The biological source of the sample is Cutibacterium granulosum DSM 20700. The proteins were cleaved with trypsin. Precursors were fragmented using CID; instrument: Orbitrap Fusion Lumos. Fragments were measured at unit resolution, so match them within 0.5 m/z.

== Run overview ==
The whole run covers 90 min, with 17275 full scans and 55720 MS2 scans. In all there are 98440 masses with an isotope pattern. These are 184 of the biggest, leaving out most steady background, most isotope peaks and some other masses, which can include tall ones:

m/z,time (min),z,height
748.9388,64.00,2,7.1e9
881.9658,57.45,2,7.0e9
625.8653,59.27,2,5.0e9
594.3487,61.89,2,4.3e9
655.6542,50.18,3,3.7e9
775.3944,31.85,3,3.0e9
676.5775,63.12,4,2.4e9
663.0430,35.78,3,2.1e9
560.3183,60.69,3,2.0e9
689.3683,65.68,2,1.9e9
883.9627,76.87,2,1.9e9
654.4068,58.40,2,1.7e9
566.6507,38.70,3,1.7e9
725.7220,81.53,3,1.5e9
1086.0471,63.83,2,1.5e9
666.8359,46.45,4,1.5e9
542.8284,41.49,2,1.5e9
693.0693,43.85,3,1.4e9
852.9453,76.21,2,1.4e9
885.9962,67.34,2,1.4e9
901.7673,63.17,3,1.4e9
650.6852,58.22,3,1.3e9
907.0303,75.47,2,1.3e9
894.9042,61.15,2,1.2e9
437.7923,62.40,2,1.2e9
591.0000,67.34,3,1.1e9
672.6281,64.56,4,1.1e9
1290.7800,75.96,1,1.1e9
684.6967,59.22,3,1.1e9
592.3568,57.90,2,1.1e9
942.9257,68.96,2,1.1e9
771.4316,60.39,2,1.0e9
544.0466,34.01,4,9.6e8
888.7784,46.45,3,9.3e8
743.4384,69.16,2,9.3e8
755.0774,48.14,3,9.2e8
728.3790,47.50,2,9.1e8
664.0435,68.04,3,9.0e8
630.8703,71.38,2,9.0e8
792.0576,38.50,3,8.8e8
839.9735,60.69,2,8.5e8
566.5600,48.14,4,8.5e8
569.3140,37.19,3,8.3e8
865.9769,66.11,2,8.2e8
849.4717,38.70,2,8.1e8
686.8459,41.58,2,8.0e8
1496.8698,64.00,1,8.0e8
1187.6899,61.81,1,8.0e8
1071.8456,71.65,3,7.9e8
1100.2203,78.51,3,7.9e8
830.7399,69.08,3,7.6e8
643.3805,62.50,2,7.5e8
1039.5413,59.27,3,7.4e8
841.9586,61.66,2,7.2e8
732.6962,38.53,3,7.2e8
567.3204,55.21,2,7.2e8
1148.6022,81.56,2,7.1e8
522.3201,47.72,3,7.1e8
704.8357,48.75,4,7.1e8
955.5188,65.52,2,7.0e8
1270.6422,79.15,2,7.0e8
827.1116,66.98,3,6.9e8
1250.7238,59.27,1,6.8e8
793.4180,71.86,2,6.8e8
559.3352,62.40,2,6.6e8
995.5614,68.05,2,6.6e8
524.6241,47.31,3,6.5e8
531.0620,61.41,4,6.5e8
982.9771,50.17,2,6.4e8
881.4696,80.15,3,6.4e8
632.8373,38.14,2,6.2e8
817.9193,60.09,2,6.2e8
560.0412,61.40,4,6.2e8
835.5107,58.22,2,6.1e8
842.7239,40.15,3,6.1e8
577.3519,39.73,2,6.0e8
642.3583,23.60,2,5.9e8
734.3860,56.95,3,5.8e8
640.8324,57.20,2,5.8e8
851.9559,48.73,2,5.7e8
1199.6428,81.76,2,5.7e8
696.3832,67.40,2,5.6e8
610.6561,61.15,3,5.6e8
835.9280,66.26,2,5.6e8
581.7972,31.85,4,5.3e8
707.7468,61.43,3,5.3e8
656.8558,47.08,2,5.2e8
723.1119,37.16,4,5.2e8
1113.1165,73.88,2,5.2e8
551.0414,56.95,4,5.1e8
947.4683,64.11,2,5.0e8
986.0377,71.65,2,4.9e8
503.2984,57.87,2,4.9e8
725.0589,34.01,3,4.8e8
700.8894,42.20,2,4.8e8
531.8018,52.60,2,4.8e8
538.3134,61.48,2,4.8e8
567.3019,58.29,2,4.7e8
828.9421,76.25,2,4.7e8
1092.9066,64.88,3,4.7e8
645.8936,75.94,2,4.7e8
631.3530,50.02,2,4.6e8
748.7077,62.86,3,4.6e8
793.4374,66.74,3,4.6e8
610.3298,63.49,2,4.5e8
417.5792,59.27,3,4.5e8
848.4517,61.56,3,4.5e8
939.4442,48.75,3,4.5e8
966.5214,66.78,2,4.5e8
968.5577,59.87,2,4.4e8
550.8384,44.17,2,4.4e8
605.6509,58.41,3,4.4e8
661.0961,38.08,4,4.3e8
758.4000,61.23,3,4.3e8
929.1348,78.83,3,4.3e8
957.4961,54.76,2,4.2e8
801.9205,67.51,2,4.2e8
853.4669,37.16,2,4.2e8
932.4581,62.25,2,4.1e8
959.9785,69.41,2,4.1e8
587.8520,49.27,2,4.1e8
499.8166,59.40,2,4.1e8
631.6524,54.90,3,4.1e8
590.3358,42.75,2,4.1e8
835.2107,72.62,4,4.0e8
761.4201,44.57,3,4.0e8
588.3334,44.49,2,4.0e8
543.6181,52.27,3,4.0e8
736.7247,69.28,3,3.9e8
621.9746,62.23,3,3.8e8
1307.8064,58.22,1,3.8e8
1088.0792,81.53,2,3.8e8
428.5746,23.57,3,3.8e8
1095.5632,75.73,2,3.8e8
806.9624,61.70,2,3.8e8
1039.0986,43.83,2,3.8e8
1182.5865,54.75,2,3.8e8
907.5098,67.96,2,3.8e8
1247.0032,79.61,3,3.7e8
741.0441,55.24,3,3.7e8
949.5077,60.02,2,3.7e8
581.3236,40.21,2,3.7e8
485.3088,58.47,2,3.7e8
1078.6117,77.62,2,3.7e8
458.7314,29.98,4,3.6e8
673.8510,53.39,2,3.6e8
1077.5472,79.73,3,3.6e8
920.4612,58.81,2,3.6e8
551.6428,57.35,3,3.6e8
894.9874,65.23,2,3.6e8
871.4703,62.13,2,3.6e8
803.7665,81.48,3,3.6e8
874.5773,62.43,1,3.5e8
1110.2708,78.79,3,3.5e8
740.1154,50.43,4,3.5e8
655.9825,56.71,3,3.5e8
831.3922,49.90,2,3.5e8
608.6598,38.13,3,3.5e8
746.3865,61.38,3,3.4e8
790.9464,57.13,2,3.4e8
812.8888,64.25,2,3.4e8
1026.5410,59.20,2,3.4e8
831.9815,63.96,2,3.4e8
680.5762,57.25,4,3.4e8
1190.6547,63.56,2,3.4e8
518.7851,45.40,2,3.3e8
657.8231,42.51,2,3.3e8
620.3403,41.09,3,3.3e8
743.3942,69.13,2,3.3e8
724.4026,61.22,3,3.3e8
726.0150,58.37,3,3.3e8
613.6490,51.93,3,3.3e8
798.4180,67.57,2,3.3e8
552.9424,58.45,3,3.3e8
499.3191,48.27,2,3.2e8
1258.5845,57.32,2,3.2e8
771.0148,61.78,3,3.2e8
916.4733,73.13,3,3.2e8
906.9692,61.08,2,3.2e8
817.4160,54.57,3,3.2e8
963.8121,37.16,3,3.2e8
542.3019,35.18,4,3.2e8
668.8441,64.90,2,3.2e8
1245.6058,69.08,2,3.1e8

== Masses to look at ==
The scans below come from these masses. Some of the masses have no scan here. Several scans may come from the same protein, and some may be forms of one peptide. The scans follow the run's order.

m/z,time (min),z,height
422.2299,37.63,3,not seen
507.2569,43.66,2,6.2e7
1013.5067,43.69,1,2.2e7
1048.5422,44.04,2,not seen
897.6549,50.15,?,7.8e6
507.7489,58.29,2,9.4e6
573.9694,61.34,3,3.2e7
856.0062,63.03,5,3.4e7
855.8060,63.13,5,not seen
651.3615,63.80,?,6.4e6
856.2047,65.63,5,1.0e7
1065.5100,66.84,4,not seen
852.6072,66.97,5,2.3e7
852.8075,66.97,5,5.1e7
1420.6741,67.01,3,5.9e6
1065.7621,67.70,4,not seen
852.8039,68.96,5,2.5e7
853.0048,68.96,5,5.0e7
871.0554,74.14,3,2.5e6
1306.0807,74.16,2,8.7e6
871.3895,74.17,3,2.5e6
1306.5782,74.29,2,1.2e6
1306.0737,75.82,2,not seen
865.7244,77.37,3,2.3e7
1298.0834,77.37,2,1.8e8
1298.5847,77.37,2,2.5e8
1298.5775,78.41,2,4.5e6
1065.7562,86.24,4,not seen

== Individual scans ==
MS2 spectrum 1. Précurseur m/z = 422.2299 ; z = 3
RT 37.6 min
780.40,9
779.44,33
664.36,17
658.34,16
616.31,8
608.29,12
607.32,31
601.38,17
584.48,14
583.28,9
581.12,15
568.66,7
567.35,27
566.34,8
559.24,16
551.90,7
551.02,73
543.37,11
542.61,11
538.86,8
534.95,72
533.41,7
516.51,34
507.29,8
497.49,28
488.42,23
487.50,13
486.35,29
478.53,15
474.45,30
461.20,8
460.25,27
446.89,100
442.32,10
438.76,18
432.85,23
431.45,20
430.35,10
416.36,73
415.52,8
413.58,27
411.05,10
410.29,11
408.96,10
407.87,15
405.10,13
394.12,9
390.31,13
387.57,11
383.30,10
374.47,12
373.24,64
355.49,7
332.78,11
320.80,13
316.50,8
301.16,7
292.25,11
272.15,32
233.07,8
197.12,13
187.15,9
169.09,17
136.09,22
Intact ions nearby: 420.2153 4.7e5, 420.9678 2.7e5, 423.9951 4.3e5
Candidate peptides:
1) KYPAFGN[Deamidated]LTPR [firm]
Fragment ions:
| m/z | ion |
|---|---|
| 446.89 | b8 2+ |
| 416.36 | prec-H2O 3+ |
| 373.24 | y3 |
| 779.44 | b7 |
| 272.15 | y2 |
| 607.32 | b5 |
| 486.35 | y4 |
| 497.49 | b9 2+ |
| 460.25 | b4 |
| 488.42 | b9-H2O 2+ |
| 136.09 | immonium Y |
| 438.76 | y8 2+ |
| 664.36 | b6 |
| 601.38 | y5 |
| 658.34 | y6 |
| 390.31 | b7 2+ |
| 608.29 | b5 13C |
| 332.78 | b6 2+ |
| 292.25 | b2 or y5-H2O 2+ |
| 780.40 | b7 13C |
| 461.20 | b4 13C |
| 568.66 | y10 2+ |
| 301.16 | y5 2+ |

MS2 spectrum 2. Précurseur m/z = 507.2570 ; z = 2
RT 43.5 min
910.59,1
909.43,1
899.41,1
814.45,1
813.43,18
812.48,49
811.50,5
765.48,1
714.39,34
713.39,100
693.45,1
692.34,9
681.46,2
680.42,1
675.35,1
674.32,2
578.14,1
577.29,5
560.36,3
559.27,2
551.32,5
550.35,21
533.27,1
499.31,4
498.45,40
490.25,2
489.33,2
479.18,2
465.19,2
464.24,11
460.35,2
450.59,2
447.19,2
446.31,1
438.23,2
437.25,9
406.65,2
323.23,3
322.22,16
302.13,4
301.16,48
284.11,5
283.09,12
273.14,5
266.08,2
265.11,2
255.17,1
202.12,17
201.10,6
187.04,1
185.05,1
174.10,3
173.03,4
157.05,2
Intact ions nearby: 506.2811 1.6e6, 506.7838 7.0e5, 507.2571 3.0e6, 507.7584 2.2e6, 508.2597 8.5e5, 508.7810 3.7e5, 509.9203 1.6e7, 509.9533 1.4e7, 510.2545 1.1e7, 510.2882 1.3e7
Candidate peptides:
1) NSVYLDFR [firm]
Fragment ions:
| m/z | ion |
|---|---|
| 713.39 | y5 |
| 812.48 | y6 |
| 301.16 | b3 |
| 498.45 | prec-H2O 2+ |
| 714.39 | y5 13C |
| 550.35 | y4 |
| 813.43 | y6 13C |
| 202.12 | b2 |
| 322.22 | y2 |
| 283.09 | b3-H2O |
| 464.24 | b4 |
| 437.25 | y3 |
| 692.34 | b6 |
| 551.32 | y4 13C |
| 811.50 | a7 |
| 273.14 | a3 |
| 577.29 | b5 |
| 560.36 | b5-NH3 |
| 406.65 | y6 2+ |
| 438.23 | y3 13C |
| 465.19 | b4 13C |
| 693.45 | b6 13C |
| 578.14 | b5 13C |

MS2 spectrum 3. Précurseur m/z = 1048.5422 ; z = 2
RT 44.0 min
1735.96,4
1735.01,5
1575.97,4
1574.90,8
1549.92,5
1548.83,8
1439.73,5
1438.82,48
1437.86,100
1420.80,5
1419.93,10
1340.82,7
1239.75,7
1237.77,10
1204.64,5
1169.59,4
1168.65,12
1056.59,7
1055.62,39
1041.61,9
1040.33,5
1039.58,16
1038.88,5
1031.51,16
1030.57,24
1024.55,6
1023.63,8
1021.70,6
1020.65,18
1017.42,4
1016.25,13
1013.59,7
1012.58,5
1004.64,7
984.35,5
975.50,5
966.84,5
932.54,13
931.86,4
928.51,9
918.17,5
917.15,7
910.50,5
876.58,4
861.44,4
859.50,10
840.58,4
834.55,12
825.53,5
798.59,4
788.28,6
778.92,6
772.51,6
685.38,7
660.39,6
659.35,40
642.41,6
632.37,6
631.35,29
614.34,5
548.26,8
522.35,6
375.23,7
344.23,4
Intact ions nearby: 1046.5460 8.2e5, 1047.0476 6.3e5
Candidate peptides:
1) FVQFHPTALPVSSHWQSK [firm]
Fragment ions:
| m/z | ion |
|---|---|
| 1437.86 | y13 |
| 1438.82 | y13 13C |
| 659.35 | b5 |
| 1055.62 | y9 |
| 631.35 | a5 |
| 1039.58 | prec-H2O 2+ |
| 1168.65 | y10 |
| 859.50 | y7 |
| 1237.77 | b11 |
| 928.51 | b8 |
| 1041.61 | b9 |
| 548.26 | y4 |
| 1574.90 | y14 |
| 1548.83 | b14 |
| 1023.63 | b9-H2O |
| 685.38 | y5 |
| 1013.59 | a9 |
| 375.23 | b3 |
| 1056.59 | y9 13C |
| 1239.75 | y11 |
| 1340.82 | y12 |
| 772.51 | y6 |
| 522.35 | b4 |
| 660.39 | b5 13C |
| 642.41 | b5-NH3 |
| 1735.01 | b15 |
| 1549.92 | b14 13C |
| 910.50 | b8-H2O |
| 344.23 | y3-H2O |
| 861.44 | y15 2+ |
| 1575.97 | y14 13C |
| 840.58 | b7-NH3 |
| 1735.96 | b15 13C |
| 1169.59 | y10 13C |

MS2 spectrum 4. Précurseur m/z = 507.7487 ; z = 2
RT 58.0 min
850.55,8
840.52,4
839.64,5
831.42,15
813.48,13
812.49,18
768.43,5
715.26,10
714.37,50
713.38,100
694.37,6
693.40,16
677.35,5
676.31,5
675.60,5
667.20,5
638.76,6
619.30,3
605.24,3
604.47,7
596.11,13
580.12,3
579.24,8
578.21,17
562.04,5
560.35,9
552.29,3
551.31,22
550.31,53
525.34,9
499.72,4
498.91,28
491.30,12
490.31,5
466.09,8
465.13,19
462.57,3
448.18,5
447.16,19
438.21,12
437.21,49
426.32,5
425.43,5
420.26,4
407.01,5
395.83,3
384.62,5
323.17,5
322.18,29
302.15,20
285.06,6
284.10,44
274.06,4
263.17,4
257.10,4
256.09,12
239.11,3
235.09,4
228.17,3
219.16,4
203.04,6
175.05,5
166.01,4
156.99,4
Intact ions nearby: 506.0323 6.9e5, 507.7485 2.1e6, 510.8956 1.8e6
Relative to scan 2, this peptide measures about 0.98 Da heavier. Shared peaks include that scan's y2, y3, y4, y5 and y6.
Candidate peptides:
1) N[Deamidated]SVYLDFR [firm]
Fragment ions:
| m/z | ion |
|---|---|
| 713.38 | y5 |
| 550.31 | y4 |
| 714.37 | y5 13C |
| 437.21 | y3 |
| 284.10 | b3-H2O |
| 322.18 | y2 |
| 498.91 | prec-H2O 2+ |
| 551.31 | y4 13C |
| 302.15 | b3 |
| 465.13 | b4 |
| 447.16 | b4-H2O |
| 812.49 | y6 |
| 578.21 | b5 |
| 693.40 | b6 |
| 438.21 | y3 13C |
| 560.35 | b5-H2O |
| 579.24 | b5 13C |
| 694.37 | b6 13C |
| 203.04 | b2 |
| 676.31 | b6-NH3 |
| 420.26 | y3-NH3 |
| 274.06 | a3 |

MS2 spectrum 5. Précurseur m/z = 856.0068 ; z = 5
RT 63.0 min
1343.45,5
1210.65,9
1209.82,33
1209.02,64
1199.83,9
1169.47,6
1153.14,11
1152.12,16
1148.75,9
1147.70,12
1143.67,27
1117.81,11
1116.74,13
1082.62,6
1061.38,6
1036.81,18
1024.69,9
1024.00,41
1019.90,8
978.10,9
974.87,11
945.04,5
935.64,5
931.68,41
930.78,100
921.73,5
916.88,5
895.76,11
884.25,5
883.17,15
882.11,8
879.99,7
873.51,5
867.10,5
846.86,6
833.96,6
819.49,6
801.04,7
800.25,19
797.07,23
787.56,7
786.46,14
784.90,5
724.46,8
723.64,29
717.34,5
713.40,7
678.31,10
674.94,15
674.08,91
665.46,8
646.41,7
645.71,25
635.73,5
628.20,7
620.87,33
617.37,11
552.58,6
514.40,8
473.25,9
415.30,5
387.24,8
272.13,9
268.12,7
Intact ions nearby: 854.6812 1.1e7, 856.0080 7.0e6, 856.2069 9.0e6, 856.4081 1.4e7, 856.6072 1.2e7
Candidate peptides:
1) IAPGAHFTM[Oxidation]GGLWVNYDHMSTIPGLFVGGEASNNYHGANR as its M+1 isotope [tentative]
2) IAPGAHFTM[Oxidation]GGLWVNYDHMSTIPGLFVGGEASNN[Deamidated]YHGANR [speculative]
3) IAPGAHFTM[Oxidation]GGLWVNYDHMSTIPGLFVGGEASN[Deamidated]NYHGANR [speculative]
The extra dalton could be deamidation or an isotope peak.
Fragment ions for the first candidate:
| m/z | ion |
|---|---|
| 930.78 | y18 2+ |
| 674.08 | y13 2+ |
| 1209.02 | b22 2+ |
| 723.64 | y14 2+ |
| 797.07 | y15 2+ |
| 1152.12 | b21 2+ |
| 678.31 | b13 2+ |
| 1199.83 | b22-H2O 2+ |
| 272.13 | y2-NH3 |
| 473.25 | y8 2+ |
| 882.11 | y17 2+ |
| 1169.47 | b12 |
| 784.90 | b15 2+ |
| 717.34 | y6 |

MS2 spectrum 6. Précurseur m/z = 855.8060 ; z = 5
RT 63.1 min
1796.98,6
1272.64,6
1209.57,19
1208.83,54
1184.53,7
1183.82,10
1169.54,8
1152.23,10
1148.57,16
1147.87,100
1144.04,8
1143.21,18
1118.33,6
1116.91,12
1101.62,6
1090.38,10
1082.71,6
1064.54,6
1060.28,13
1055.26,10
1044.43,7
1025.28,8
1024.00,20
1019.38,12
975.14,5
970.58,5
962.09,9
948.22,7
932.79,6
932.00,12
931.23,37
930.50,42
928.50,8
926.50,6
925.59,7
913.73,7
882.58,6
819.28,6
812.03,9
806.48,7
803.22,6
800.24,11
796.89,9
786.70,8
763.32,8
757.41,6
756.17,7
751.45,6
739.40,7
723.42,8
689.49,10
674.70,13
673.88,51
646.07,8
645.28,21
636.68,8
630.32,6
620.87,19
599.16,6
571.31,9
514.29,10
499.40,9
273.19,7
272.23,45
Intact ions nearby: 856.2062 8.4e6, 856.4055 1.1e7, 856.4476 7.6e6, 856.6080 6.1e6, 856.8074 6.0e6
Candidate peptides:
1) IAPGAHFTM[Oxidation]GGLWVNYDHMSTIPGLFVGGEASNNYHGANR [fair]
2) IAPGAHFTMGGLWVNYDHM[Oxidation]STIPGLFVGGEASNNYHGANR [speculative]
The site of the modification is ambiguous.
Fragment ions for the first candidate:
| m/z | ion |
|---|---|
| 1208.83 | b22 2+ |
| 673.88 | y13 2+ |
| 272.23 | y2-NH3 |
| 930.50 | y18 2+ |
| 645.28 | y12 2+ |
| 1143.21 | b21-H2O 2+ or b33-H2O 3+ |
| 1152.23 | b21 2+ |
| 796.89 | y15 2+ |
| 1169.54 | b12 |
| 928.50 | y8-NH3 |
| 723.42 | y14 2+ |
| 1101.62 | b20 2+ |

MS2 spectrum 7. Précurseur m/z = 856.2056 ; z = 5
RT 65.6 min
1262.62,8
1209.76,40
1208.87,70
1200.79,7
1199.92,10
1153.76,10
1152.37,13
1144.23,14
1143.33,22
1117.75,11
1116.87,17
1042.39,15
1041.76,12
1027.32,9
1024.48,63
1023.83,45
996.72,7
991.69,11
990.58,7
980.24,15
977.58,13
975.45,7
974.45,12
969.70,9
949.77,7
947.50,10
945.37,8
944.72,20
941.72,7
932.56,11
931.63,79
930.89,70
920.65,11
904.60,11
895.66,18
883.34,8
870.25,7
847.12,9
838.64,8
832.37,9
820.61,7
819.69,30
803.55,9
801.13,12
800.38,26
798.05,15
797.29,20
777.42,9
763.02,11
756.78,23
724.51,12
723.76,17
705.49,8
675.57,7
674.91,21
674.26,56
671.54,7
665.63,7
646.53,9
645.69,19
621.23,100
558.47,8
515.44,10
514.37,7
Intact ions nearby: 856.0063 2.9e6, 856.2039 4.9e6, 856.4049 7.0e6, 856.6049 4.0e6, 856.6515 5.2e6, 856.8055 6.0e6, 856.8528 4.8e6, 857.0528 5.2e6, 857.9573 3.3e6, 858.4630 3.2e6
Candidate peptides:
1) IAPGAHFTMGGLWVNYDHM[Oxidation]STIPGLFVGGEASNNYHGAN[Deamidated]R as its M+1 isotope [speculative]
2) IAPGAHFTMGGLWVNYDHM[Oxidation]STIPGLFVGGEASNN[Deamidated]YHGANR as its M+1 isotope [speculative]
3) IAPGAHFTMGGLWVNYDHM[Oxidation]STIPGLFVGGEASN[Deamidated]NYHGANR as its M+1 isotope [speculative]
Fragment ions for the first candidate:
| m/z | ion |
|---|---|
| 1208.87 | b22 2+ |
| 930.89 | y18 2+ |
| 674.26 | y13 2+ |
| 1152.37 | b21 2+ |
| 1153.76 | b12 |
| 832.37 | y7 |
| 838.64 | b23 3+ |

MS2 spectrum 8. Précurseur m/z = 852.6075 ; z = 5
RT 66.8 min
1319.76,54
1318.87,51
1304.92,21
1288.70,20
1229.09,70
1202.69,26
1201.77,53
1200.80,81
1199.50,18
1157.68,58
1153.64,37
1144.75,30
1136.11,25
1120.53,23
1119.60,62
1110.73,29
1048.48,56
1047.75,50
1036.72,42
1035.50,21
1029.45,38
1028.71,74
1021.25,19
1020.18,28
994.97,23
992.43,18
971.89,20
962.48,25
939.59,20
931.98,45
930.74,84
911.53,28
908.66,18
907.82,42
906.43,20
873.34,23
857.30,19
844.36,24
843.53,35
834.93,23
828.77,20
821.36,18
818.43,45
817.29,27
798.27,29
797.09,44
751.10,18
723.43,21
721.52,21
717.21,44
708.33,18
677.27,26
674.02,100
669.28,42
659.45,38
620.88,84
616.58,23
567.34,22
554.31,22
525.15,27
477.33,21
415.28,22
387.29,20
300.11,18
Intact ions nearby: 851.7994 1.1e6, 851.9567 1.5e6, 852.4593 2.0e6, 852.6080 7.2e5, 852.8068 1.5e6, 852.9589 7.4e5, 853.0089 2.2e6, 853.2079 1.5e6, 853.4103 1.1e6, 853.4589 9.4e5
Candidate peptides:
1) IAPGAHFTMGGLWVNYDHMSTIPGLFVGGEASNNYHGANR [tentative]
Fragment ions:
| m/z | ion |
|---|---|
| 674.02 | y13 2+ |
| 1200.80 | b22 2+ |
| 717.21 | y6 |
| 797.09 | y15 2+ |
| 1153.64 | b12 |
| 554.31 | y5 |

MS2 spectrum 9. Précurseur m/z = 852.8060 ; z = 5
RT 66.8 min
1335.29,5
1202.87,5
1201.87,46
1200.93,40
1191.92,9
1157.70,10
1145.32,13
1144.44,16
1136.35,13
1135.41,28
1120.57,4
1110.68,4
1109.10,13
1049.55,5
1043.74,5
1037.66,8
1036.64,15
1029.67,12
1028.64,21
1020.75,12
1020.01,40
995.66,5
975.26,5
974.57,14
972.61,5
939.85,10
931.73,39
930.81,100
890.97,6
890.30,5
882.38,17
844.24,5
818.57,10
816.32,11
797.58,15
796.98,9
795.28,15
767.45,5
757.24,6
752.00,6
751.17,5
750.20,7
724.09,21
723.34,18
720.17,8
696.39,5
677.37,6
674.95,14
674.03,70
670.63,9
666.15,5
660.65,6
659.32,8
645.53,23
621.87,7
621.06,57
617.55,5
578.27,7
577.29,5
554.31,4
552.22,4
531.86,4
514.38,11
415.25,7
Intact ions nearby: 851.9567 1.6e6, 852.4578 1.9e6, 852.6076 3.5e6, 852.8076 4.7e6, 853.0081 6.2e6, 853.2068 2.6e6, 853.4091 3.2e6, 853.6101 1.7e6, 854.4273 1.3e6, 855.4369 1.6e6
Candidate peptides:
1) IAPGAHFTMGGLWVN[Deamidated]YDHMSTIPGLFVGGEASNNYHGANR [tentative]
2) IAPGAHFTMGGLWVNYDHMSTIPGLFVGGEASNNYHGANR as its M+1 isotope [speculative]
3) IAPGAHFTMGGLWVNYDHMSTIPGLFVGGEASN[Deamidated]NYHGANR [speculative]
4) IAPGAHFTMGGLWVNYDHMSTIPGLFVGGEASNN[Deamidated]YHGANR [speculative]
The extra dalton could be deamidation or an isotope peak.
Fragment ions for the first candidate:
| m/z | ion |
|---|---|
| 930.81 | y18 2+ |
| 674.03 | y13 2+ |
| 1200.93 | b22 2+ |
| 645.53 | y12 2+ |
| 1028.64 | y20-H2O 2+ |
| 723.34 | y14 2+ |
| 1144.44 | b21 2+ |
| 795.28 | b8 |
| 1036.64 | y28 3+ |
| 974.57 | y27 3+ |
| 796.98 | y15 2+ |
| 670.63 | b13 2+ |
| 767.45 | a8 |
| 577.29 | b12 2+ |
| 552.22 | y10 2+ |
| 554.31 | y5 |

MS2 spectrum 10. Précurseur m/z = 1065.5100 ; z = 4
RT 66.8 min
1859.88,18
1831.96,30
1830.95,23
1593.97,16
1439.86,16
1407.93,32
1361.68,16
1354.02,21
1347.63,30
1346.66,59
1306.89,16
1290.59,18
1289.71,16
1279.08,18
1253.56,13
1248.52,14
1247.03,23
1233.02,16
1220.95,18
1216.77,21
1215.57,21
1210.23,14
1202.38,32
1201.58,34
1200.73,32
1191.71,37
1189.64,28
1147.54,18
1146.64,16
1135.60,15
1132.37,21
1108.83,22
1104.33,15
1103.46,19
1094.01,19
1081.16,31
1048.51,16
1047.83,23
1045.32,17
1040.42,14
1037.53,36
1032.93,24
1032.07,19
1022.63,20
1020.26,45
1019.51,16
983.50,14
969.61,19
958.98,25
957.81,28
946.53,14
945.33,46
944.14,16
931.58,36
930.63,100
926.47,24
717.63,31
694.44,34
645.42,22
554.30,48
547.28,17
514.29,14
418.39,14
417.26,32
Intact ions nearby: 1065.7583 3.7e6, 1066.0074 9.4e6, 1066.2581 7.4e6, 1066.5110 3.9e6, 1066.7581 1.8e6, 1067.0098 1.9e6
Candidate peptides:
1) IAPGAHFTMGGLWVNYDHMSTIPGLFVGGEASNNYHGANR [firm]
Fragment ions:
| m/z | ion |
|---|---|
| 930.63 | y18 2+ |
| 1346.66 | y13 |
| 554.30 | y5 |
| 945.33 | y8 |
| 1191.71 | b22-H2O 2+ |
| 1037.53 | y20 2+ |
| 694.44 | b7 |
| 1407.93 | b26 2+ |
| 417.26 | y4 |
| 1200.73 | b22 2+ |
| 1081.16 | y21 2+ |
| 1831.96 | b17 13C |
| 1347.63 | y13 13C |
| 1189.64 | y33 3+ |
| 926.47 | b9 |
| 1830.95 | b17 |
| 645.42 | y12 2+ |
| 1215.57 | y11-NH3 or y23 2+ |
| 1022.63 | b11-H2O |
| 1103.46 | y10 |
| 1859.88 | y18 |
| 547.28 | b6 |
| 1289.71 | y12 |
| 1146.64 | y22 2+ |
| 1104.33 | y10 13C |
| 946.53 | y8 13C |
| 1040.42 | b11 |
| 983.50 | b10 |

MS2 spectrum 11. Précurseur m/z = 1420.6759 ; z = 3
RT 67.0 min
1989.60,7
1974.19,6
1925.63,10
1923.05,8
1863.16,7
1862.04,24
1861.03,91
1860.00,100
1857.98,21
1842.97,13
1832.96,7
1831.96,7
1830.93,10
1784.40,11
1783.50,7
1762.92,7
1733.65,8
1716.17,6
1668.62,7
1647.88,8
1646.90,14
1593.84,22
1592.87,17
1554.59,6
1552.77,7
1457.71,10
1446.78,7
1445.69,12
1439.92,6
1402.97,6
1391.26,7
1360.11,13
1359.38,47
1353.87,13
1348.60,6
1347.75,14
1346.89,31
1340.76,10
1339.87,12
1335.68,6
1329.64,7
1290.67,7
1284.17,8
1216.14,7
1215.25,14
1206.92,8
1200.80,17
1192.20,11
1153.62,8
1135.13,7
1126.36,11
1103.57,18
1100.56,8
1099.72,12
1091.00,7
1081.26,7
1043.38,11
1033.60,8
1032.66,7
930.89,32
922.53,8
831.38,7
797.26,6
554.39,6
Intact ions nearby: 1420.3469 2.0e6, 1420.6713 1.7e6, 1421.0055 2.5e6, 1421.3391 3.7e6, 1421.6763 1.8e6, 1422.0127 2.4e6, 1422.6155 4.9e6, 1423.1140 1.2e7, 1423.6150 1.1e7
Candidate peptides:
1) IAPGAHFTMGGLWVNYDHMSTIPGLFVGGEASNNYHGANR as its M+1 isotope [fair]
2) IAPGAHFTMGGLWVN[Deamidated]YDHMSTIPGLFVGGEASNNYHGANR [speculative]
The extra dalton could be deamidation or an isotope peak.
Fragment ions for the first candidate:
| m/z | ion |
|---|---|
| 1860.00 | y18 |
| 1861.03 | y18 13C |
| 1359.38 | y38 3+ |
| 930.89 | y18 2+ |
| 1346.89 | y13 |
| 1103.57 | y10 |
| 1200.80 | b22 2+ |
| 1592.87 | y15 |
| 1347.75 | y13 13C |
| 1215.25 | y23 2+ |
| 1842.97 | y18-NH3 |
| 1339.87 | b13 |
| 1445.69 | y14 |
| 1340.76 | b13 13C |
| 1925.63 | y35 2+ |
| 1457.71 | b27 2+ |
| 1830.93 | b17 |
| 1153.62 | b12 |
| 1284.17 | y35 3+ |
| 1989.60 | y37 2+ |
| 1552.77 | b15 |
| 1135.13 | b21-H2O 2+ |
| 1081.26 | y21 2+ |
| 1783.50 | y33 2+ |
| 1762.92 | y17 |
| 1831.96 | b17 13C |
| 1329.64 | y13-NH3 |
| 1446.78 | y14 13C |
| 1032.66 | y9 |
| 831.38 | y7 |
| 797.26 | y15 2+ |
| 554.39 | y5 |
| 1716.17 | b16 |

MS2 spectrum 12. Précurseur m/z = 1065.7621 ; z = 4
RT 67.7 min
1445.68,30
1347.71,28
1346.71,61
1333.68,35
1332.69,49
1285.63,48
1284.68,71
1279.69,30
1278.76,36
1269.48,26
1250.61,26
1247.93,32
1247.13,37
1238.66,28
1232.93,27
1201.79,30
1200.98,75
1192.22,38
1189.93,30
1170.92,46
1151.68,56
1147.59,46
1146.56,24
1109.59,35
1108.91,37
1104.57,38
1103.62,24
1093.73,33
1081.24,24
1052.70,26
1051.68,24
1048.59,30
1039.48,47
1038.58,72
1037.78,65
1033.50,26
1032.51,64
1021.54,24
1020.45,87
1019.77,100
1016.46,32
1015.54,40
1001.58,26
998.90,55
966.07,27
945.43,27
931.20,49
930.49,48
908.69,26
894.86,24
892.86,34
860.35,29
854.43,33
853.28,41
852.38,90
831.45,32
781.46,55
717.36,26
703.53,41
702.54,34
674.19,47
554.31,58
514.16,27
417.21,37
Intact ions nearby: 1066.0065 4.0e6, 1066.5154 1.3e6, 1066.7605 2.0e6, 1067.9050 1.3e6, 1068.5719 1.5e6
Candidate peptides:
1) IAPGAHFTMGGLWVNYDHMSTIPGLFVGGEASNNYHGANR as its M+1 isotope [good]
2) IAPGAHFTMGGLWVN[Deamidated]YDHMSTIPGLFVGGEASNNYHGANR [speculative]
The extra dalton could be deamidation or an isotope peak.
Fragment ions for the first candidate:
| m/z | ion |
|---|---|
| 852.38 | b24 3+ |
| 1200.98 | b22 2+ |
| 1037.78 | y20 2+ |
| 1032.51 | y9 |
| 1346.71 | y13 |
| 554.31 | y5 |
| 417.21 | y4 |
| 1093.73 | b20 2+ |
| 831.45 | y7 |
| 1445.68 | y14 |
| 1238.66 | y34 3+ |
| 1347.71 | y13 13C |
| 945.43 | y8 |
| 717.36 | y6 |
| 1033.50 | y9 13C |
| 1146.56 | y22 2+ |
| 1081.24 | y21 2+ |
| 1103.62 | y10 |

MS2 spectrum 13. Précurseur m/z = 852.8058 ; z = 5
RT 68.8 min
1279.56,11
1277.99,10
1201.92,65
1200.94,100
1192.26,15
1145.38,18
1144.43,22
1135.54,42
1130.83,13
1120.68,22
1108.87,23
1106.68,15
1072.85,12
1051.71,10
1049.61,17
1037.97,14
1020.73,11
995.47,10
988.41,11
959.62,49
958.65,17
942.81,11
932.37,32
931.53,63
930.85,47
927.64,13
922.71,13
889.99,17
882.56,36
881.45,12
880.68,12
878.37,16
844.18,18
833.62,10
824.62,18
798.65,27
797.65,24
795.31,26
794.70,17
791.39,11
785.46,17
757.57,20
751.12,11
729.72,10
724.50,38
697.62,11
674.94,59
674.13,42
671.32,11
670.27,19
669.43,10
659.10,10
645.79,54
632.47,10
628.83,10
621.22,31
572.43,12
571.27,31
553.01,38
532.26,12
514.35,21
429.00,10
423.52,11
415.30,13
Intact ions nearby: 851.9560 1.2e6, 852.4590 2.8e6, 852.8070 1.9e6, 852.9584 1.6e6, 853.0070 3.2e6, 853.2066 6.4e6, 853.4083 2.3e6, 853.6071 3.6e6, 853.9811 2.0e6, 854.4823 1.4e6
Candidate peptides:
1) IAPGAHFTMGGLWVNYDHMSTIPGLFVGGEASNNYHGAN[Deamidated]R [speculative]
2) IAPGAHFTMGGLWVNYDHMSTIPGLFVGGEASN[Deamidated]NYHGANR [speculative]
3) IAPGAHFTMGGLWVNYDHMSTIPGLFVGGEASNN[Deamidated]YHGANR [speculative]
The site of the modification is ambiguous.
Fragment ions for the first candidate:
| m/z | ion |
|---|---|
| 1200.94 | b22 2+ |
| 645.79 | y12 2+ |
| 930.85 | y18 2+ |
| 553.01 | y10 2+ |
| 882.56 | y17 2+ |
| 795.31 | b8 |
| 889.99 | b25 3+ |
| 1037.97 | y20 2+ |
| 1277.99 | b24 2+ |

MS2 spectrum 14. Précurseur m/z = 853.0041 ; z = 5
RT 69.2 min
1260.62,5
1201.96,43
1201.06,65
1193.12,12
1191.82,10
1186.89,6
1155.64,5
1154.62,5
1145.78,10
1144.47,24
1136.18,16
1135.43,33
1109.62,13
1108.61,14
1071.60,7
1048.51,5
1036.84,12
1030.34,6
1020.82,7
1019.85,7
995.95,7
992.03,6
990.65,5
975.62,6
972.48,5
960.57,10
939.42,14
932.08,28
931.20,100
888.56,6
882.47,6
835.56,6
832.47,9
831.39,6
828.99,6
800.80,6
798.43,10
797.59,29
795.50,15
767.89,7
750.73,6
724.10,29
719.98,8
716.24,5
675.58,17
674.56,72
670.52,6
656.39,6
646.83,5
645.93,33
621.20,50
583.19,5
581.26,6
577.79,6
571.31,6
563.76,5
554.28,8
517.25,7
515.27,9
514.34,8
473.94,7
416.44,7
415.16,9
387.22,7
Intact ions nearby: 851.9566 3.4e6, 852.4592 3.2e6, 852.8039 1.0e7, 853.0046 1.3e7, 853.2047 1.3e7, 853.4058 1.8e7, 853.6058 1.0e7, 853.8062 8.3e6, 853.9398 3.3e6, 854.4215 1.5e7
Candidate peptides:
1) IAPGAHFTMGGLWVN[Deamidated]YDHMSTIPGLFVGGEASN[Deamidated]NYHGANR [tentative]
2) IAPGAHFTMGGLWVNYDHMSTIPGLFVGGEASNN[Deamidated]YHGANR as its M+1 isotope [speculative]
3) IAPGAHFTMGGLWVN[Deamidated]YDHMSTIPGLFVGGEASNN[Deamidated]YHGANR [speculative]
4) IAPGAHFTMGGLWVN[Deamidated]YDHMSTIPGLFVGGEASNNYHGAN[Deamidated]R [speculative]
Fragment ions for the first candidate:
| m/z | ion |
|---|---|
| 931.20 | y18 2+ |
| 674.56 | y13 2+ |
| 1201.06 | b22 2+ |
| 1135.43 | b21-H2O 2+ or b12-H2O |
| 645.93 | y12 2+ |
| 797.59 | y15 2+ |
| 1144.47 | b21 2+ or b33 3+ |
| 795.50 | b8 |
| 939.42 | b26 3+ |
| 1036.84 | y28 3+ |
| 554.28 | y5 |
| 719.98 | b14 2+ |
| 517.25 | y9 2+ |
| 882.47 | y17 2+ |
| 670.52 | b13 2+ |
| 831.39 | y7 |

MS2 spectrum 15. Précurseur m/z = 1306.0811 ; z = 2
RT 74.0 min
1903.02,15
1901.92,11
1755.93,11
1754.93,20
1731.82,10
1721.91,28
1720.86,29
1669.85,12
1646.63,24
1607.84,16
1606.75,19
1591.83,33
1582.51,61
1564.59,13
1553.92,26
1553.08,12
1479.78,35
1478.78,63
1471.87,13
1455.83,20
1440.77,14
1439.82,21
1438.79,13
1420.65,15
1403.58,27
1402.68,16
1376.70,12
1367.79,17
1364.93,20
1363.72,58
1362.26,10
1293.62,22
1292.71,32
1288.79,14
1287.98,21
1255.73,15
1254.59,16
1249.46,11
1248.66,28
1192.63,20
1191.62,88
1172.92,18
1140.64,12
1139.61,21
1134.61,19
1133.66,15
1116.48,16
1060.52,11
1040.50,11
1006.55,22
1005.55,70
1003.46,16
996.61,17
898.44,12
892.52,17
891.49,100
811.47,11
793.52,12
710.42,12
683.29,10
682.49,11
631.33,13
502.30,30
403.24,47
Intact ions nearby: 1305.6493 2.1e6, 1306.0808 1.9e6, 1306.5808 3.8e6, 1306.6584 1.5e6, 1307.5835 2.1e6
Candidate peptides:
1) YGNLFDM[Oxidation]YLDATGENPYEVPMR [firm]
Fragment ions:
| m/z | ion |
|---|---|
| 891.49 | y7 |
| 1191.62 | y10 |
| 1005.55 | y8 |
| 1478.78 | y13 |
| 1363.72 | y12 |
| 403.24 | y3 |
| 1479.78 | y13 13C |
| 1591.83 | y14 |
| 1292.71 | y11 |
| 502.30 | y4 |
| 1720.86 | b15 |
| 1248.66 | b10 |
| 1721.91 | b15 13C |
| 1403.58 | b12-NH3 |
| 1293.62 | y11 13C |
| 1006.55 | y8 13C |
| 1192.63 | y10 13C |
| 1754.93 | y15 |
| 1134.61 | y9 |
| 1606.75 | b14 |
| 892.52 | y7 13C |
| 1116.48 | b9-NH3 |
| 1003.46 | b8-NH3 |
| 1402.68 | b12-H2O |
| 1607.84 | b14 13C |
| 1133.66 | b9 |
| 1420.65 | b12 |
| 1903.02 | y16 13C |
| 631.33 | y5 |
| 710.42 | b6 |
| 1901.92 | y16 |
| 1755.93 | y15 13C |
| 682.49 | y12 2+ or a6 |

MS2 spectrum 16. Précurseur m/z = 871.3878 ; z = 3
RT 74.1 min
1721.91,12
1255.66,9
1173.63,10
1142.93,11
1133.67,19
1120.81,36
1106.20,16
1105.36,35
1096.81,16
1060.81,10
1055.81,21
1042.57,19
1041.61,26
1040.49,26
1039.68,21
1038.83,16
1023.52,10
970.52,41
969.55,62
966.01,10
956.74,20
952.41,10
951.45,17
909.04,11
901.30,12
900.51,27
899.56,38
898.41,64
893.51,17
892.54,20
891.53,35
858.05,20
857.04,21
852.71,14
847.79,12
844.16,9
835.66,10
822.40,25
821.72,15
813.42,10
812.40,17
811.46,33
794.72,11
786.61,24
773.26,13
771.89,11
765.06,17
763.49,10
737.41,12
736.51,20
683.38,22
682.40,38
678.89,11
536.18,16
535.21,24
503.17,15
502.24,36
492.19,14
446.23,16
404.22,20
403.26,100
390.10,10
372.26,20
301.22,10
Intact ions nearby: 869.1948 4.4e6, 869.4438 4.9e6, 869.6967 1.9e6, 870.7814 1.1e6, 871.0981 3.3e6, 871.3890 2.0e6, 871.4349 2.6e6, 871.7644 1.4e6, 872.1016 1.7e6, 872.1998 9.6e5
Candidate peptides:
1) YGNLFDM[Oxidation]YLDATGENPYEVPMR as its M+1 isotope [fair]
2) YGN[Deamidated]LFDM[Oxidation]YLDATGENPYEVPMR [speculative]
The extra dalton could be deamidation or an isotope peak.
Fragment ions for the first candidate:
| m/z | ion |
|---|---|
| 403.26 | y3 |
| 682.40 | y12 2+ |
| 502.24 | y4 |
| 891.53 | y7 |
| 1105.36 | b19 2+ |
| 1055.81 | b18 2+ |
| 892.54 | y7 13C |
| 404.22 | y3 13C |
| 1133.67 | b9 |
| 951.45 | y16 2+ |
| 446.23 | y7 2+ |
| 503.17 | y4 13C |
| 1173.63 | y10-H2O |

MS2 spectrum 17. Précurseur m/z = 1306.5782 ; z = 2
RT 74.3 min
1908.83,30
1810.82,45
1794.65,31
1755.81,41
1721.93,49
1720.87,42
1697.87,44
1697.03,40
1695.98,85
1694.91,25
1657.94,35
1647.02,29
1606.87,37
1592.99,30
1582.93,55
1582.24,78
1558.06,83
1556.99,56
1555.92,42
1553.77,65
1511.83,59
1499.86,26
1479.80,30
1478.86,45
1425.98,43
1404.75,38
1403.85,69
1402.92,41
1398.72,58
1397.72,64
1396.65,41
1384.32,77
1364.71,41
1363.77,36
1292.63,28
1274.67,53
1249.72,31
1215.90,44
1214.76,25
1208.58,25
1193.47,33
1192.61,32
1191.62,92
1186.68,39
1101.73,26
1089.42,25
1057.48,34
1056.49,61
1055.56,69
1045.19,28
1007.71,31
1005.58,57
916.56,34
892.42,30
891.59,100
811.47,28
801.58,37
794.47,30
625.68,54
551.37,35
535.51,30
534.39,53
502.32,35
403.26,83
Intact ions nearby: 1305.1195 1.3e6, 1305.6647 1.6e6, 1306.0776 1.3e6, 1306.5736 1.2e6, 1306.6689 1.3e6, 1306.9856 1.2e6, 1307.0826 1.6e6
Candidate peptides:
1) YGNLFDM[Oxidation]YLDATGENPYEVPMR as its M+1 isotope [fair]
2) YGN[Deamidated]LFDM[Oxidation]YLDATGENPYEVPMR [speculative]
The extra dalton could be deamidation or an isotope peak.
Fragment ions for the first candidate:
| m/z | ion |
|---|---|
| 891.59 | y7 |
| 1191.62 | y10 |
| 403.26 | y3 |
| 1005.58 | y8 |
| 1721.93 | b15 13C |
| 1478.86 | y13 |
| 1720.87 | b15 |
| 1606.87 | b14 |
| 1363.77 | y12 |
| 502.32 | y4 |
| 1192.61 | y10 13C |
| 1479.80 | y13 13C |
| 892.42 | y7 13C |
| 794.47 | y6 |
| 1292.63 | y11 |

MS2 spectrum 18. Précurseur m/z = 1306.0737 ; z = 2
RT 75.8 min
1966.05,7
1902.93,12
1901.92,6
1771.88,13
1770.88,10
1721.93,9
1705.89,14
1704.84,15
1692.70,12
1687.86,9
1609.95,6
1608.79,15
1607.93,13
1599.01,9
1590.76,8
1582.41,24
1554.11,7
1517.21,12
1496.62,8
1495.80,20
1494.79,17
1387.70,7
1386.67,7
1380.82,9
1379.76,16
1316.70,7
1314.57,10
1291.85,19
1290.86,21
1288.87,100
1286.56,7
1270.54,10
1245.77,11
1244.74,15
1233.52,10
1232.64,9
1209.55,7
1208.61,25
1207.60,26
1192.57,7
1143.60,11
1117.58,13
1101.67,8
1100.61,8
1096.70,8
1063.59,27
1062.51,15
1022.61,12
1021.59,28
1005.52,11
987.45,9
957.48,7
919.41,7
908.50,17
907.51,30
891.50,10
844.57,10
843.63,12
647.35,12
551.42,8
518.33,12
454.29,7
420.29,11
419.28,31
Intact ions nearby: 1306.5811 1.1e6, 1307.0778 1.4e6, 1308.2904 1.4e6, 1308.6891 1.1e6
Candidate peptides:
1) YGNLFDMYLDATGENPYEVPM[Oxidation]R [firm]
Fragment ions:
| m/z | ion |
|---|---|
| 419.28 | y3 |
| 907.51 | y7 |
| 1021.59 | y8 |
| 1207.60 | y10 |
| 1494.79 | y13 |
| 908.50 | y7 13C |
| 1379.76 | y12 |
| 1704.84 | b15 |
| 1608.79 | y14 13C |
| 1705.89 | b15 13C |
| 1607.93 | y14 |
| 1771.88 | y15 13C |
| 1117.58 | b9 |
| 518.33 | y4 |
| 1022.61 | y8 13C |
| 647.35 | y5 |
| 1770.88 | y15 |
| 1232.64 | b10 |
| 1687.86 | b15-NH3 |
| 1380.82 | y12 13C |
| 987.45 | b8-NH3 |
| 1590.76 | b14 |
| 1100.61 | b9-NH3 |
| 1387.70 | b12-NH3 |
| 1286.56 | b11-NH3 |
| 1386.67 | b12-H2O |
| 1901.92 | y16 |

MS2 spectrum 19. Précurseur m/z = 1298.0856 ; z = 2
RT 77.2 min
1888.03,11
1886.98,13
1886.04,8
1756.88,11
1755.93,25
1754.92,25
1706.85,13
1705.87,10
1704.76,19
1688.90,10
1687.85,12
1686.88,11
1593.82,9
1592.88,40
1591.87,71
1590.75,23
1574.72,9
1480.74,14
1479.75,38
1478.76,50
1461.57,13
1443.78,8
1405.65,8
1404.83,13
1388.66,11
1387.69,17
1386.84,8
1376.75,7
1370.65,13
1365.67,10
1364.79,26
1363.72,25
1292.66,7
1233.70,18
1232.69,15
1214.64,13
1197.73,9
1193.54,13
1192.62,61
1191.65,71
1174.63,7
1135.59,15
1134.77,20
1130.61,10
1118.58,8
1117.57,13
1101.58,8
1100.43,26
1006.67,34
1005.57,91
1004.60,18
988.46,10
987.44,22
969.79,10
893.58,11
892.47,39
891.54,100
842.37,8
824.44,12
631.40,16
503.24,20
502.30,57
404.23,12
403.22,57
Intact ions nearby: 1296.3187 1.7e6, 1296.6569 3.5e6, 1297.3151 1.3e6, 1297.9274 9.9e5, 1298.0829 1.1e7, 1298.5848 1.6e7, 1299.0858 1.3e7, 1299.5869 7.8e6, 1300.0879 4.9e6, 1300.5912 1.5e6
Relative to scan 18, the neutral mass is about 15.98 Da lighter. Shared peaks include scan 18's b9, b10, b14 and b15. Moved by the same mass: that scan's y3 to 403.22, y4 to 502.30, y5 to 631.40, y7 to 891.54, y8 to 1005.57.
Candidate peptides:
1) YGNLFDMYLDATGENPYEVPMR [firm]
Fragment ions:
| m/z | ion |
|---|---|
| 891.54 | y7 |
| 1005.57 | y8 |
| 1191.65 | y10 |
| 1591.87 | y14 |
| 1192.62 | y10 13C |
| 502.30 | y4 |
| 403.22 | y3 |
| 1478.76 | y13 |
| 1592.88 | y14 13C |
| 892.47 | y7 13C |
| 1479.75 | y13 13C |
| 1006.67 | y8 13C |
| 1364.79 | y12 13C |
| 1100.43 | b9-NH3 |
| 1754.92 | y15 |
| 1755.93 | y15 13C |
| 1363.72 | y12 |
| 1590.75 | b14 |
| 987.44 | b8-NH3 |
| 503.24 | y4 13C |
| 1134.77 | y9 |
| 1704.76 | b15 |
| 1004.60 | b8 |
| 1387.69 | b12-NH3 |
| 631.40 | y5 |
| 1135.59 | y9 13C |
| 1232.69 | b10 |
| 1117.57 | b9 |
| 1214.64 | b10-H2O |
| 1404.83 | b12 |
| 824.44 | b7-NH3 |
| 404.23 | y3 13C |
| 1687.85 | b15-H2O 13C |
| 1388.66 | b12-NH3 13C |
| 1686.88 | b15-H2O |
| 1705.87 | b15 13C |
| 988.46 | b8-NH3 13C |
| 1574.72 | y14-NH3 |
| 1118.58 | b9 13C |
| 1101.58 | b9-NH3 13C |
| 1886.04 | y16 |
| 1443.78 | b13-H2O |
| 1405.65 | b12 13C |
| 1174.63 | y10-NH3 |
| 1292.66 | y11 |
| 1376.75 | a12 |

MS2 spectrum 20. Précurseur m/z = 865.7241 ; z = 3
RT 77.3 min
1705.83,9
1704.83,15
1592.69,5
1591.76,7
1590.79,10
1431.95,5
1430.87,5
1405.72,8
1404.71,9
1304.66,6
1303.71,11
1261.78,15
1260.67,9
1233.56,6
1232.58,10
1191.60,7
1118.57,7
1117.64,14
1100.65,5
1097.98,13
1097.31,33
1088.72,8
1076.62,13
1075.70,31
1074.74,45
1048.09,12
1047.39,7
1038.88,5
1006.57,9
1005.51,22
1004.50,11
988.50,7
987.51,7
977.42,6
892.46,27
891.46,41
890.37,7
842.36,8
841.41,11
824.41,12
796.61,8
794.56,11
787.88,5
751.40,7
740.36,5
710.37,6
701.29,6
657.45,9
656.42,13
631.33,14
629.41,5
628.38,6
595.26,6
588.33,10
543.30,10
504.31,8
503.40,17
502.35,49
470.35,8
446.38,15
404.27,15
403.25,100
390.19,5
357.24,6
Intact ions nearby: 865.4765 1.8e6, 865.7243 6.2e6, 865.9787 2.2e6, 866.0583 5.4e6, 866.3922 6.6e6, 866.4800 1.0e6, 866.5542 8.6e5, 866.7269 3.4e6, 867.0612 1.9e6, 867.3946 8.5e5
The same neutral mass as scan 19, at another charge and at about the same time. Shared peaks include that scan's b14, b15, y3, y4, y5, y7, y8 and y10.
Candidate peptides:
1) YGNLFDMYLDATGENPYEVPMR [firm]
Fragment ions:
| m/z | ion |
|---|---|
| 403.25 | y3 |
| 502.35 | y4 |
| 1074.74 | y18 2+ |
| 891.46 | y7 |
| 1097.31 | b19 2+ |
| 892.46 | y7 13C |
| 1005.51 | y8 |
| 503.40 | y4 13C |
| 404.27 | y3 13C |
| 446.38 | y7 2+ |
| 1704.83 | b15 |
| 1117.64 | b9 |
| 631.33 | y5 |
| 824.41 | b7-NH3 |
| 841.41 | b7 |
| 1004.50 | b8 |
| 1303.71 | b11 |
| 794.56 | y6 |
| 1590.79 | b14 |
| 1232.58 | b10 |
| 1705.83 | b15 13C |
| 1006.57 | y8 13C |
| 1404.71 | b12 |
| 1405.72 | b12 13C |
| 796.61 | y14 2+ |
| 842.36 | b7 13C |
| 1118.57 | b9 13C |
| 1191.60 | y10 |
| 1304.66 | b11 13C |
| 1233.56 | b10 13C |
| 710.37 | b6 |
| 595.26 | b5 |

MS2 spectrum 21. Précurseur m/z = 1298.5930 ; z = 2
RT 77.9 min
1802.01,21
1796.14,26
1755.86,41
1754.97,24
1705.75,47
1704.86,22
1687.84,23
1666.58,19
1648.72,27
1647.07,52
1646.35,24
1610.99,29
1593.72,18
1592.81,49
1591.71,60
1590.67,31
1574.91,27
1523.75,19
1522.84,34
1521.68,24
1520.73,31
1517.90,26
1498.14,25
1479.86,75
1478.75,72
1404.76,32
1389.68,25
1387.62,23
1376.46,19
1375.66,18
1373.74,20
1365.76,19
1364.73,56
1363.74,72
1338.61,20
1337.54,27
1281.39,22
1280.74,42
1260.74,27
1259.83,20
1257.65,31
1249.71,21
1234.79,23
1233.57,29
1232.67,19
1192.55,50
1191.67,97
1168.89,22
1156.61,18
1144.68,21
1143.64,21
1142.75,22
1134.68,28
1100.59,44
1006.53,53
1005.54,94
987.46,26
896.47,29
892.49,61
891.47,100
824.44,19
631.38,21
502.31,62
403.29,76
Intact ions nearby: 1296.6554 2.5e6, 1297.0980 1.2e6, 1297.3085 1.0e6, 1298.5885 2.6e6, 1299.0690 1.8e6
Candidate peptides:
1) YGNLFDMYLDATGENPYEVPMR as its M+1 isotope [good]
2) YGNLFDMYLDATGEN[Deamidated]PYEVPMR [speculative]
The extra dalton could be deamidation or an isotope peak.
Fragment ions for the first candidate:
| m/z | ion |
|---|---|
| 891.47 | y7 |
| 1191.67 | y10 |
| 1005.54 | y8 |
| 403.29 | y3 |
| 1479.86 | y13 13C |
| 1478.75 | y13 |
| 1363.74 | y12 |
| 502.31 | y4 |
| 892.49 | y7 13C |
| 1591.71 | y14 |
| 1364.73 | y12 13C |
| 1006.53 | y8 13C |
| 1192.55 | y10 13C |
| 1592.81 | y14 13C |
| 1100.59 | b9-NH3 |
| 1404.76 | b12 |
| 1590.67 | b14 |
| 1134.68 | y9 |
| 987.46 | b8-NH3 |
| 1754.97 | y15 |
| 1687.84 | b15-NH3 |
| 1387.62 | b12-NH3 |
| 1704.86 | b15 |
| 631.38 | y5 |
| 1232.67 | b10 |
| 824.44 | b7-NH3 |

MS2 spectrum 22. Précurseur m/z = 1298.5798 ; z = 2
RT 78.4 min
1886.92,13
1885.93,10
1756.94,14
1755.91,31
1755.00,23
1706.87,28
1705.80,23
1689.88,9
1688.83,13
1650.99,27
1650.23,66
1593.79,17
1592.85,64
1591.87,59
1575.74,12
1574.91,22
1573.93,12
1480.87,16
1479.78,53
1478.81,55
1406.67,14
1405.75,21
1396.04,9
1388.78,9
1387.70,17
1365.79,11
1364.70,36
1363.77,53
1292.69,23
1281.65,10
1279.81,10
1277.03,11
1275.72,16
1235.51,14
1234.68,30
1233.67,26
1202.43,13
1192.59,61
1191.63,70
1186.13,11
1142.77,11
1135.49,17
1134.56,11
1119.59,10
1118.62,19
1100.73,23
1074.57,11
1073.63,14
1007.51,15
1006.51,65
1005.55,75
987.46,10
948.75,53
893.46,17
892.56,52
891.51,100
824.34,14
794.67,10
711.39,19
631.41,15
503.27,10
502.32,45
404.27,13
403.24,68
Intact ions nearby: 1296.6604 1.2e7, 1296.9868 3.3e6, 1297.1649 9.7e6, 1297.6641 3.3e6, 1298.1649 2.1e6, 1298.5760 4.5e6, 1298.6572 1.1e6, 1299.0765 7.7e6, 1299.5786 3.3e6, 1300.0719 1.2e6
Relative to scan 19, this peptide measures about 0.99 Da heavier. Shared peaks include that scan's y9, y10, y11, y12, y13, y14, y15 and y16.
Candidate peptides:
1) YGN[Deamidated]LFDMYLDATGENPYEVPMR [fair]
Fragment ions:
| m/z | ion |
|---|---|
| 891.51 | y7 |
| 1005.55 | y8 or b8 |
| 1191.63 | y10 |
| 403.24 | y3 |
| 1592.85 | y14 13C |
| 1192.59 | y10 13C |
| 1591.87 | y14 |
| 1478.81 | y13 |
| 1479.78 | y13 13C |
| 1363.77 | y12 |
| 892.56 | y7 13C |
| 502.32 | y4 |
| 1364.70 | y12 13C |
| 1755.91 | y15 13C |
| 1706.87 | b15 13C |
| 1233.67 | b10 |
| 1705.80 | b15 |
| 1100.73 | b9-H2O |
| 1292.69 | y11 |
| 1755.00 | y15 |
| 1405.75 | b12 |
| 1118.62 | b9 |
| 711.39 | b6 |
| 1387.70 | b12-H2O |
| 1275.72 | y11-NH3 |
| 631.41 | y5 |
| 1406.67 | b12 13C |
| 824.34 | b7-H2O |
| 1688.83 | b15-NH3 |
| 404.27 | y3 13C |
| 1886.92 | y16 13C |
| 1134.56 | y9 |
| 1885.93 | y16 |
| 987.46 | b8-H2O |
| 794.67 | y6 |
| 1119.59 | b9 13C |
| 503.27 | y4 13C |
| 1689.88 | b15-NH3 13C |
| 1388.78 | b12-H2O 13C |

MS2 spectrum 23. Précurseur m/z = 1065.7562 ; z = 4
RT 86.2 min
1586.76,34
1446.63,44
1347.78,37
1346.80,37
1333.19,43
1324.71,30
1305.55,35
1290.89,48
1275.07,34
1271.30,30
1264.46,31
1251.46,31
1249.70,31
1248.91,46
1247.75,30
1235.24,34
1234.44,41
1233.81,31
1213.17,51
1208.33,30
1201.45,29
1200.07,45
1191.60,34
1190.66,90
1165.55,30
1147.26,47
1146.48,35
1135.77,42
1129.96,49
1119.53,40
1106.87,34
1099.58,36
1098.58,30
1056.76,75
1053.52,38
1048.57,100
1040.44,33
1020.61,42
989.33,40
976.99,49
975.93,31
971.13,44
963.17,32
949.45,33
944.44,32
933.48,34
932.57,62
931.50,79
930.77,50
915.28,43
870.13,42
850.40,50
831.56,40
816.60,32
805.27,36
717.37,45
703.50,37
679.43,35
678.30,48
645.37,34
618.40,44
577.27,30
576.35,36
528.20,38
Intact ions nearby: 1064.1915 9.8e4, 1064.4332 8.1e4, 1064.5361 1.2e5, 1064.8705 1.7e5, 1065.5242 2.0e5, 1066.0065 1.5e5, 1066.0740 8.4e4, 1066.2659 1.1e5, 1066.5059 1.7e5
Candidate peptides:
1) IAPGAHFTMGGLWVNYDHMSTIPGLFVGGEASNNYHGANR as its M+1 isotope [tentative]
2) IAPGAHFTMGGLWVNYDHMSTIPGLFVGGEASNN[Deamidated]YHGANR [speculative]
3) IAPGAHFTMGGLWVN[Deamidated]YDHMSTIPGLFVGGEASNNYHGANR [speculative]
4) IAPGAHFTMGGLWVNYDHMSTIPGLFVGGEASN[Deamidated]NYHGANR [speculative]
Fragment ions for the first candidate:
| m/z | ion |
|---|---|
| 717.37 | y6 |
| 831.56 | y7 |
| 1347.78 | y13 13C |
| 1346.80 | y13 |
| 1146.48 | y22 2+ |
| 1040.44 | b11 |
| 1271.30 | y12-H2O |
| 1324.71 | b38 3+ |

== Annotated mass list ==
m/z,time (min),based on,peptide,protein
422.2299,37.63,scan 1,KYPAFGN[Deamidated]LTPR,sdhA
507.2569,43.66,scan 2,NSVYLDFR,sdhA
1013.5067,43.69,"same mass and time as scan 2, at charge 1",NSVYLDFR,sdhA
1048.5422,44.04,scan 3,FVQFHPTALPVSSHWQSK,sdhA
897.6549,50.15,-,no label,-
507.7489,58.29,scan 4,N[Deamidated]SVYLDFR,sdhA
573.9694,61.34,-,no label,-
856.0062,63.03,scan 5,IAPGAHFTM[Oxidation]GGLWVNYDHMSTIPGLFVGGEASNNYHGANR as its M+1 isotope (uncertain),"sdhA, if the peptide is right"
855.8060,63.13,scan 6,IAPGAHFTM[Oxidation]GGLWVNYDHMSTIPGLFVGGEASNNYHGANR (site uncertain),sdhA
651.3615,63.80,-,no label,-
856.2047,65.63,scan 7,IAPGAHFTMGGLWVNYDHM[Oxidation]STIPGLFVGGEASNNYHGAN[Deamidated]R as its M+1 isotope (only a guess),"sdhA, if the peptide is right"
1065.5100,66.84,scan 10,IAPGAHFTMGGLWVNYDHMSTIPGLFVGGEASNNYHGANR,sdhA
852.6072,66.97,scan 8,IAPGAHFTMGGLWVNYDHMSTIPGLFVGGEASNNYHGANR (uncertain),"sdhA, if the peptide is right"
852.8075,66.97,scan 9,IAPGAHFTMGGLWVN[Deamidated]YDHMSTIPGLFVGGEASNNYHGANR (uncertain),sdhA
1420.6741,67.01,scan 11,IAPGAHFTMGGLWVNYDHMSTIPGLFVGGEASNNYHGANR as its M+1 isotope (uncertain),sdhA
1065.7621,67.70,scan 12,IAPGAHFTMGGLWVNYDHMSTIPGLFVGGEASNNYHGANR as its M+1 isotope,sdhA
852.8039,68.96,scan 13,IAPGAHFTMGGLWVNYDHMSTIPGLFVGGEASNNYHGAN[Deamidated]R (only a guess),"sdhA, if the peptide is right"
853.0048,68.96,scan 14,IAPGAHFTMGGLWVN[Deamidated]YDHMSTIPGLFVGGEASN[Deamidated]NYHGANR (only a guess),"sdhA, if the peptide is right"
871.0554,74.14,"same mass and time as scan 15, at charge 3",YGNLFDM[Oxidation]YLDATGENPYEVPMR,sdhA
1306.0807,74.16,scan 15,YGNLFDM[Oxidation]YLDATGENPYEVPMR,sdhA
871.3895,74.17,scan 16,YGNLFDM[Oxidation]YLDATGENPYEVPMR as its M+1 isotope (uncertain),sdhA
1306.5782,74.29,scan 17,YGNLFDM[Oxidation]YLDATGENPYEVPMR as its M+1 isotope (uncertain),sdhA
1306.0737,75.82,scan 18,YGNLFDMYLDATGENPYEVPM[Oxidation]R,sdhA
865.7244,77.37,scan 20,YGNLFDMYLDATGENPYEVPMR,sdhA
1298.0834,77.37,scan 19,YGNLFDMYLDATGENPYEVPMR,sdhA
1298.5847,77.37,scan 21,YGNLFDMYLDATGENPYEVPMR as its M+1 isotope,sdhA
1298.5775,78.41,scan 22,YGN[Deamidated]LFDMYLDATGENPYEVPMR (uncertain),"sdhA, if the peptide is right"
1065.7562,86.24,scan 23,IAPGAHFTMGGLWVNYDHMSTIPGLFVGGEASNNYHGANR as its M+1 isotope (only a guess),"sdhA, if the peptide is right"

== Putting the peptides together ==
- Scans 1, 2, 3, 4, 6, 9, 10, 11, 12, 15, 16, 17, 18, 19, 20 and 21: 5 peptides of Succinate dehydrogenase (sdhA, A0A9X5LTU8). These scans cover residues 275-292, 333-343, 365-372 and 387-448 of its 650 residues. Scans 5, 7, 8, 13, 14, 22 and 23 may belong here too.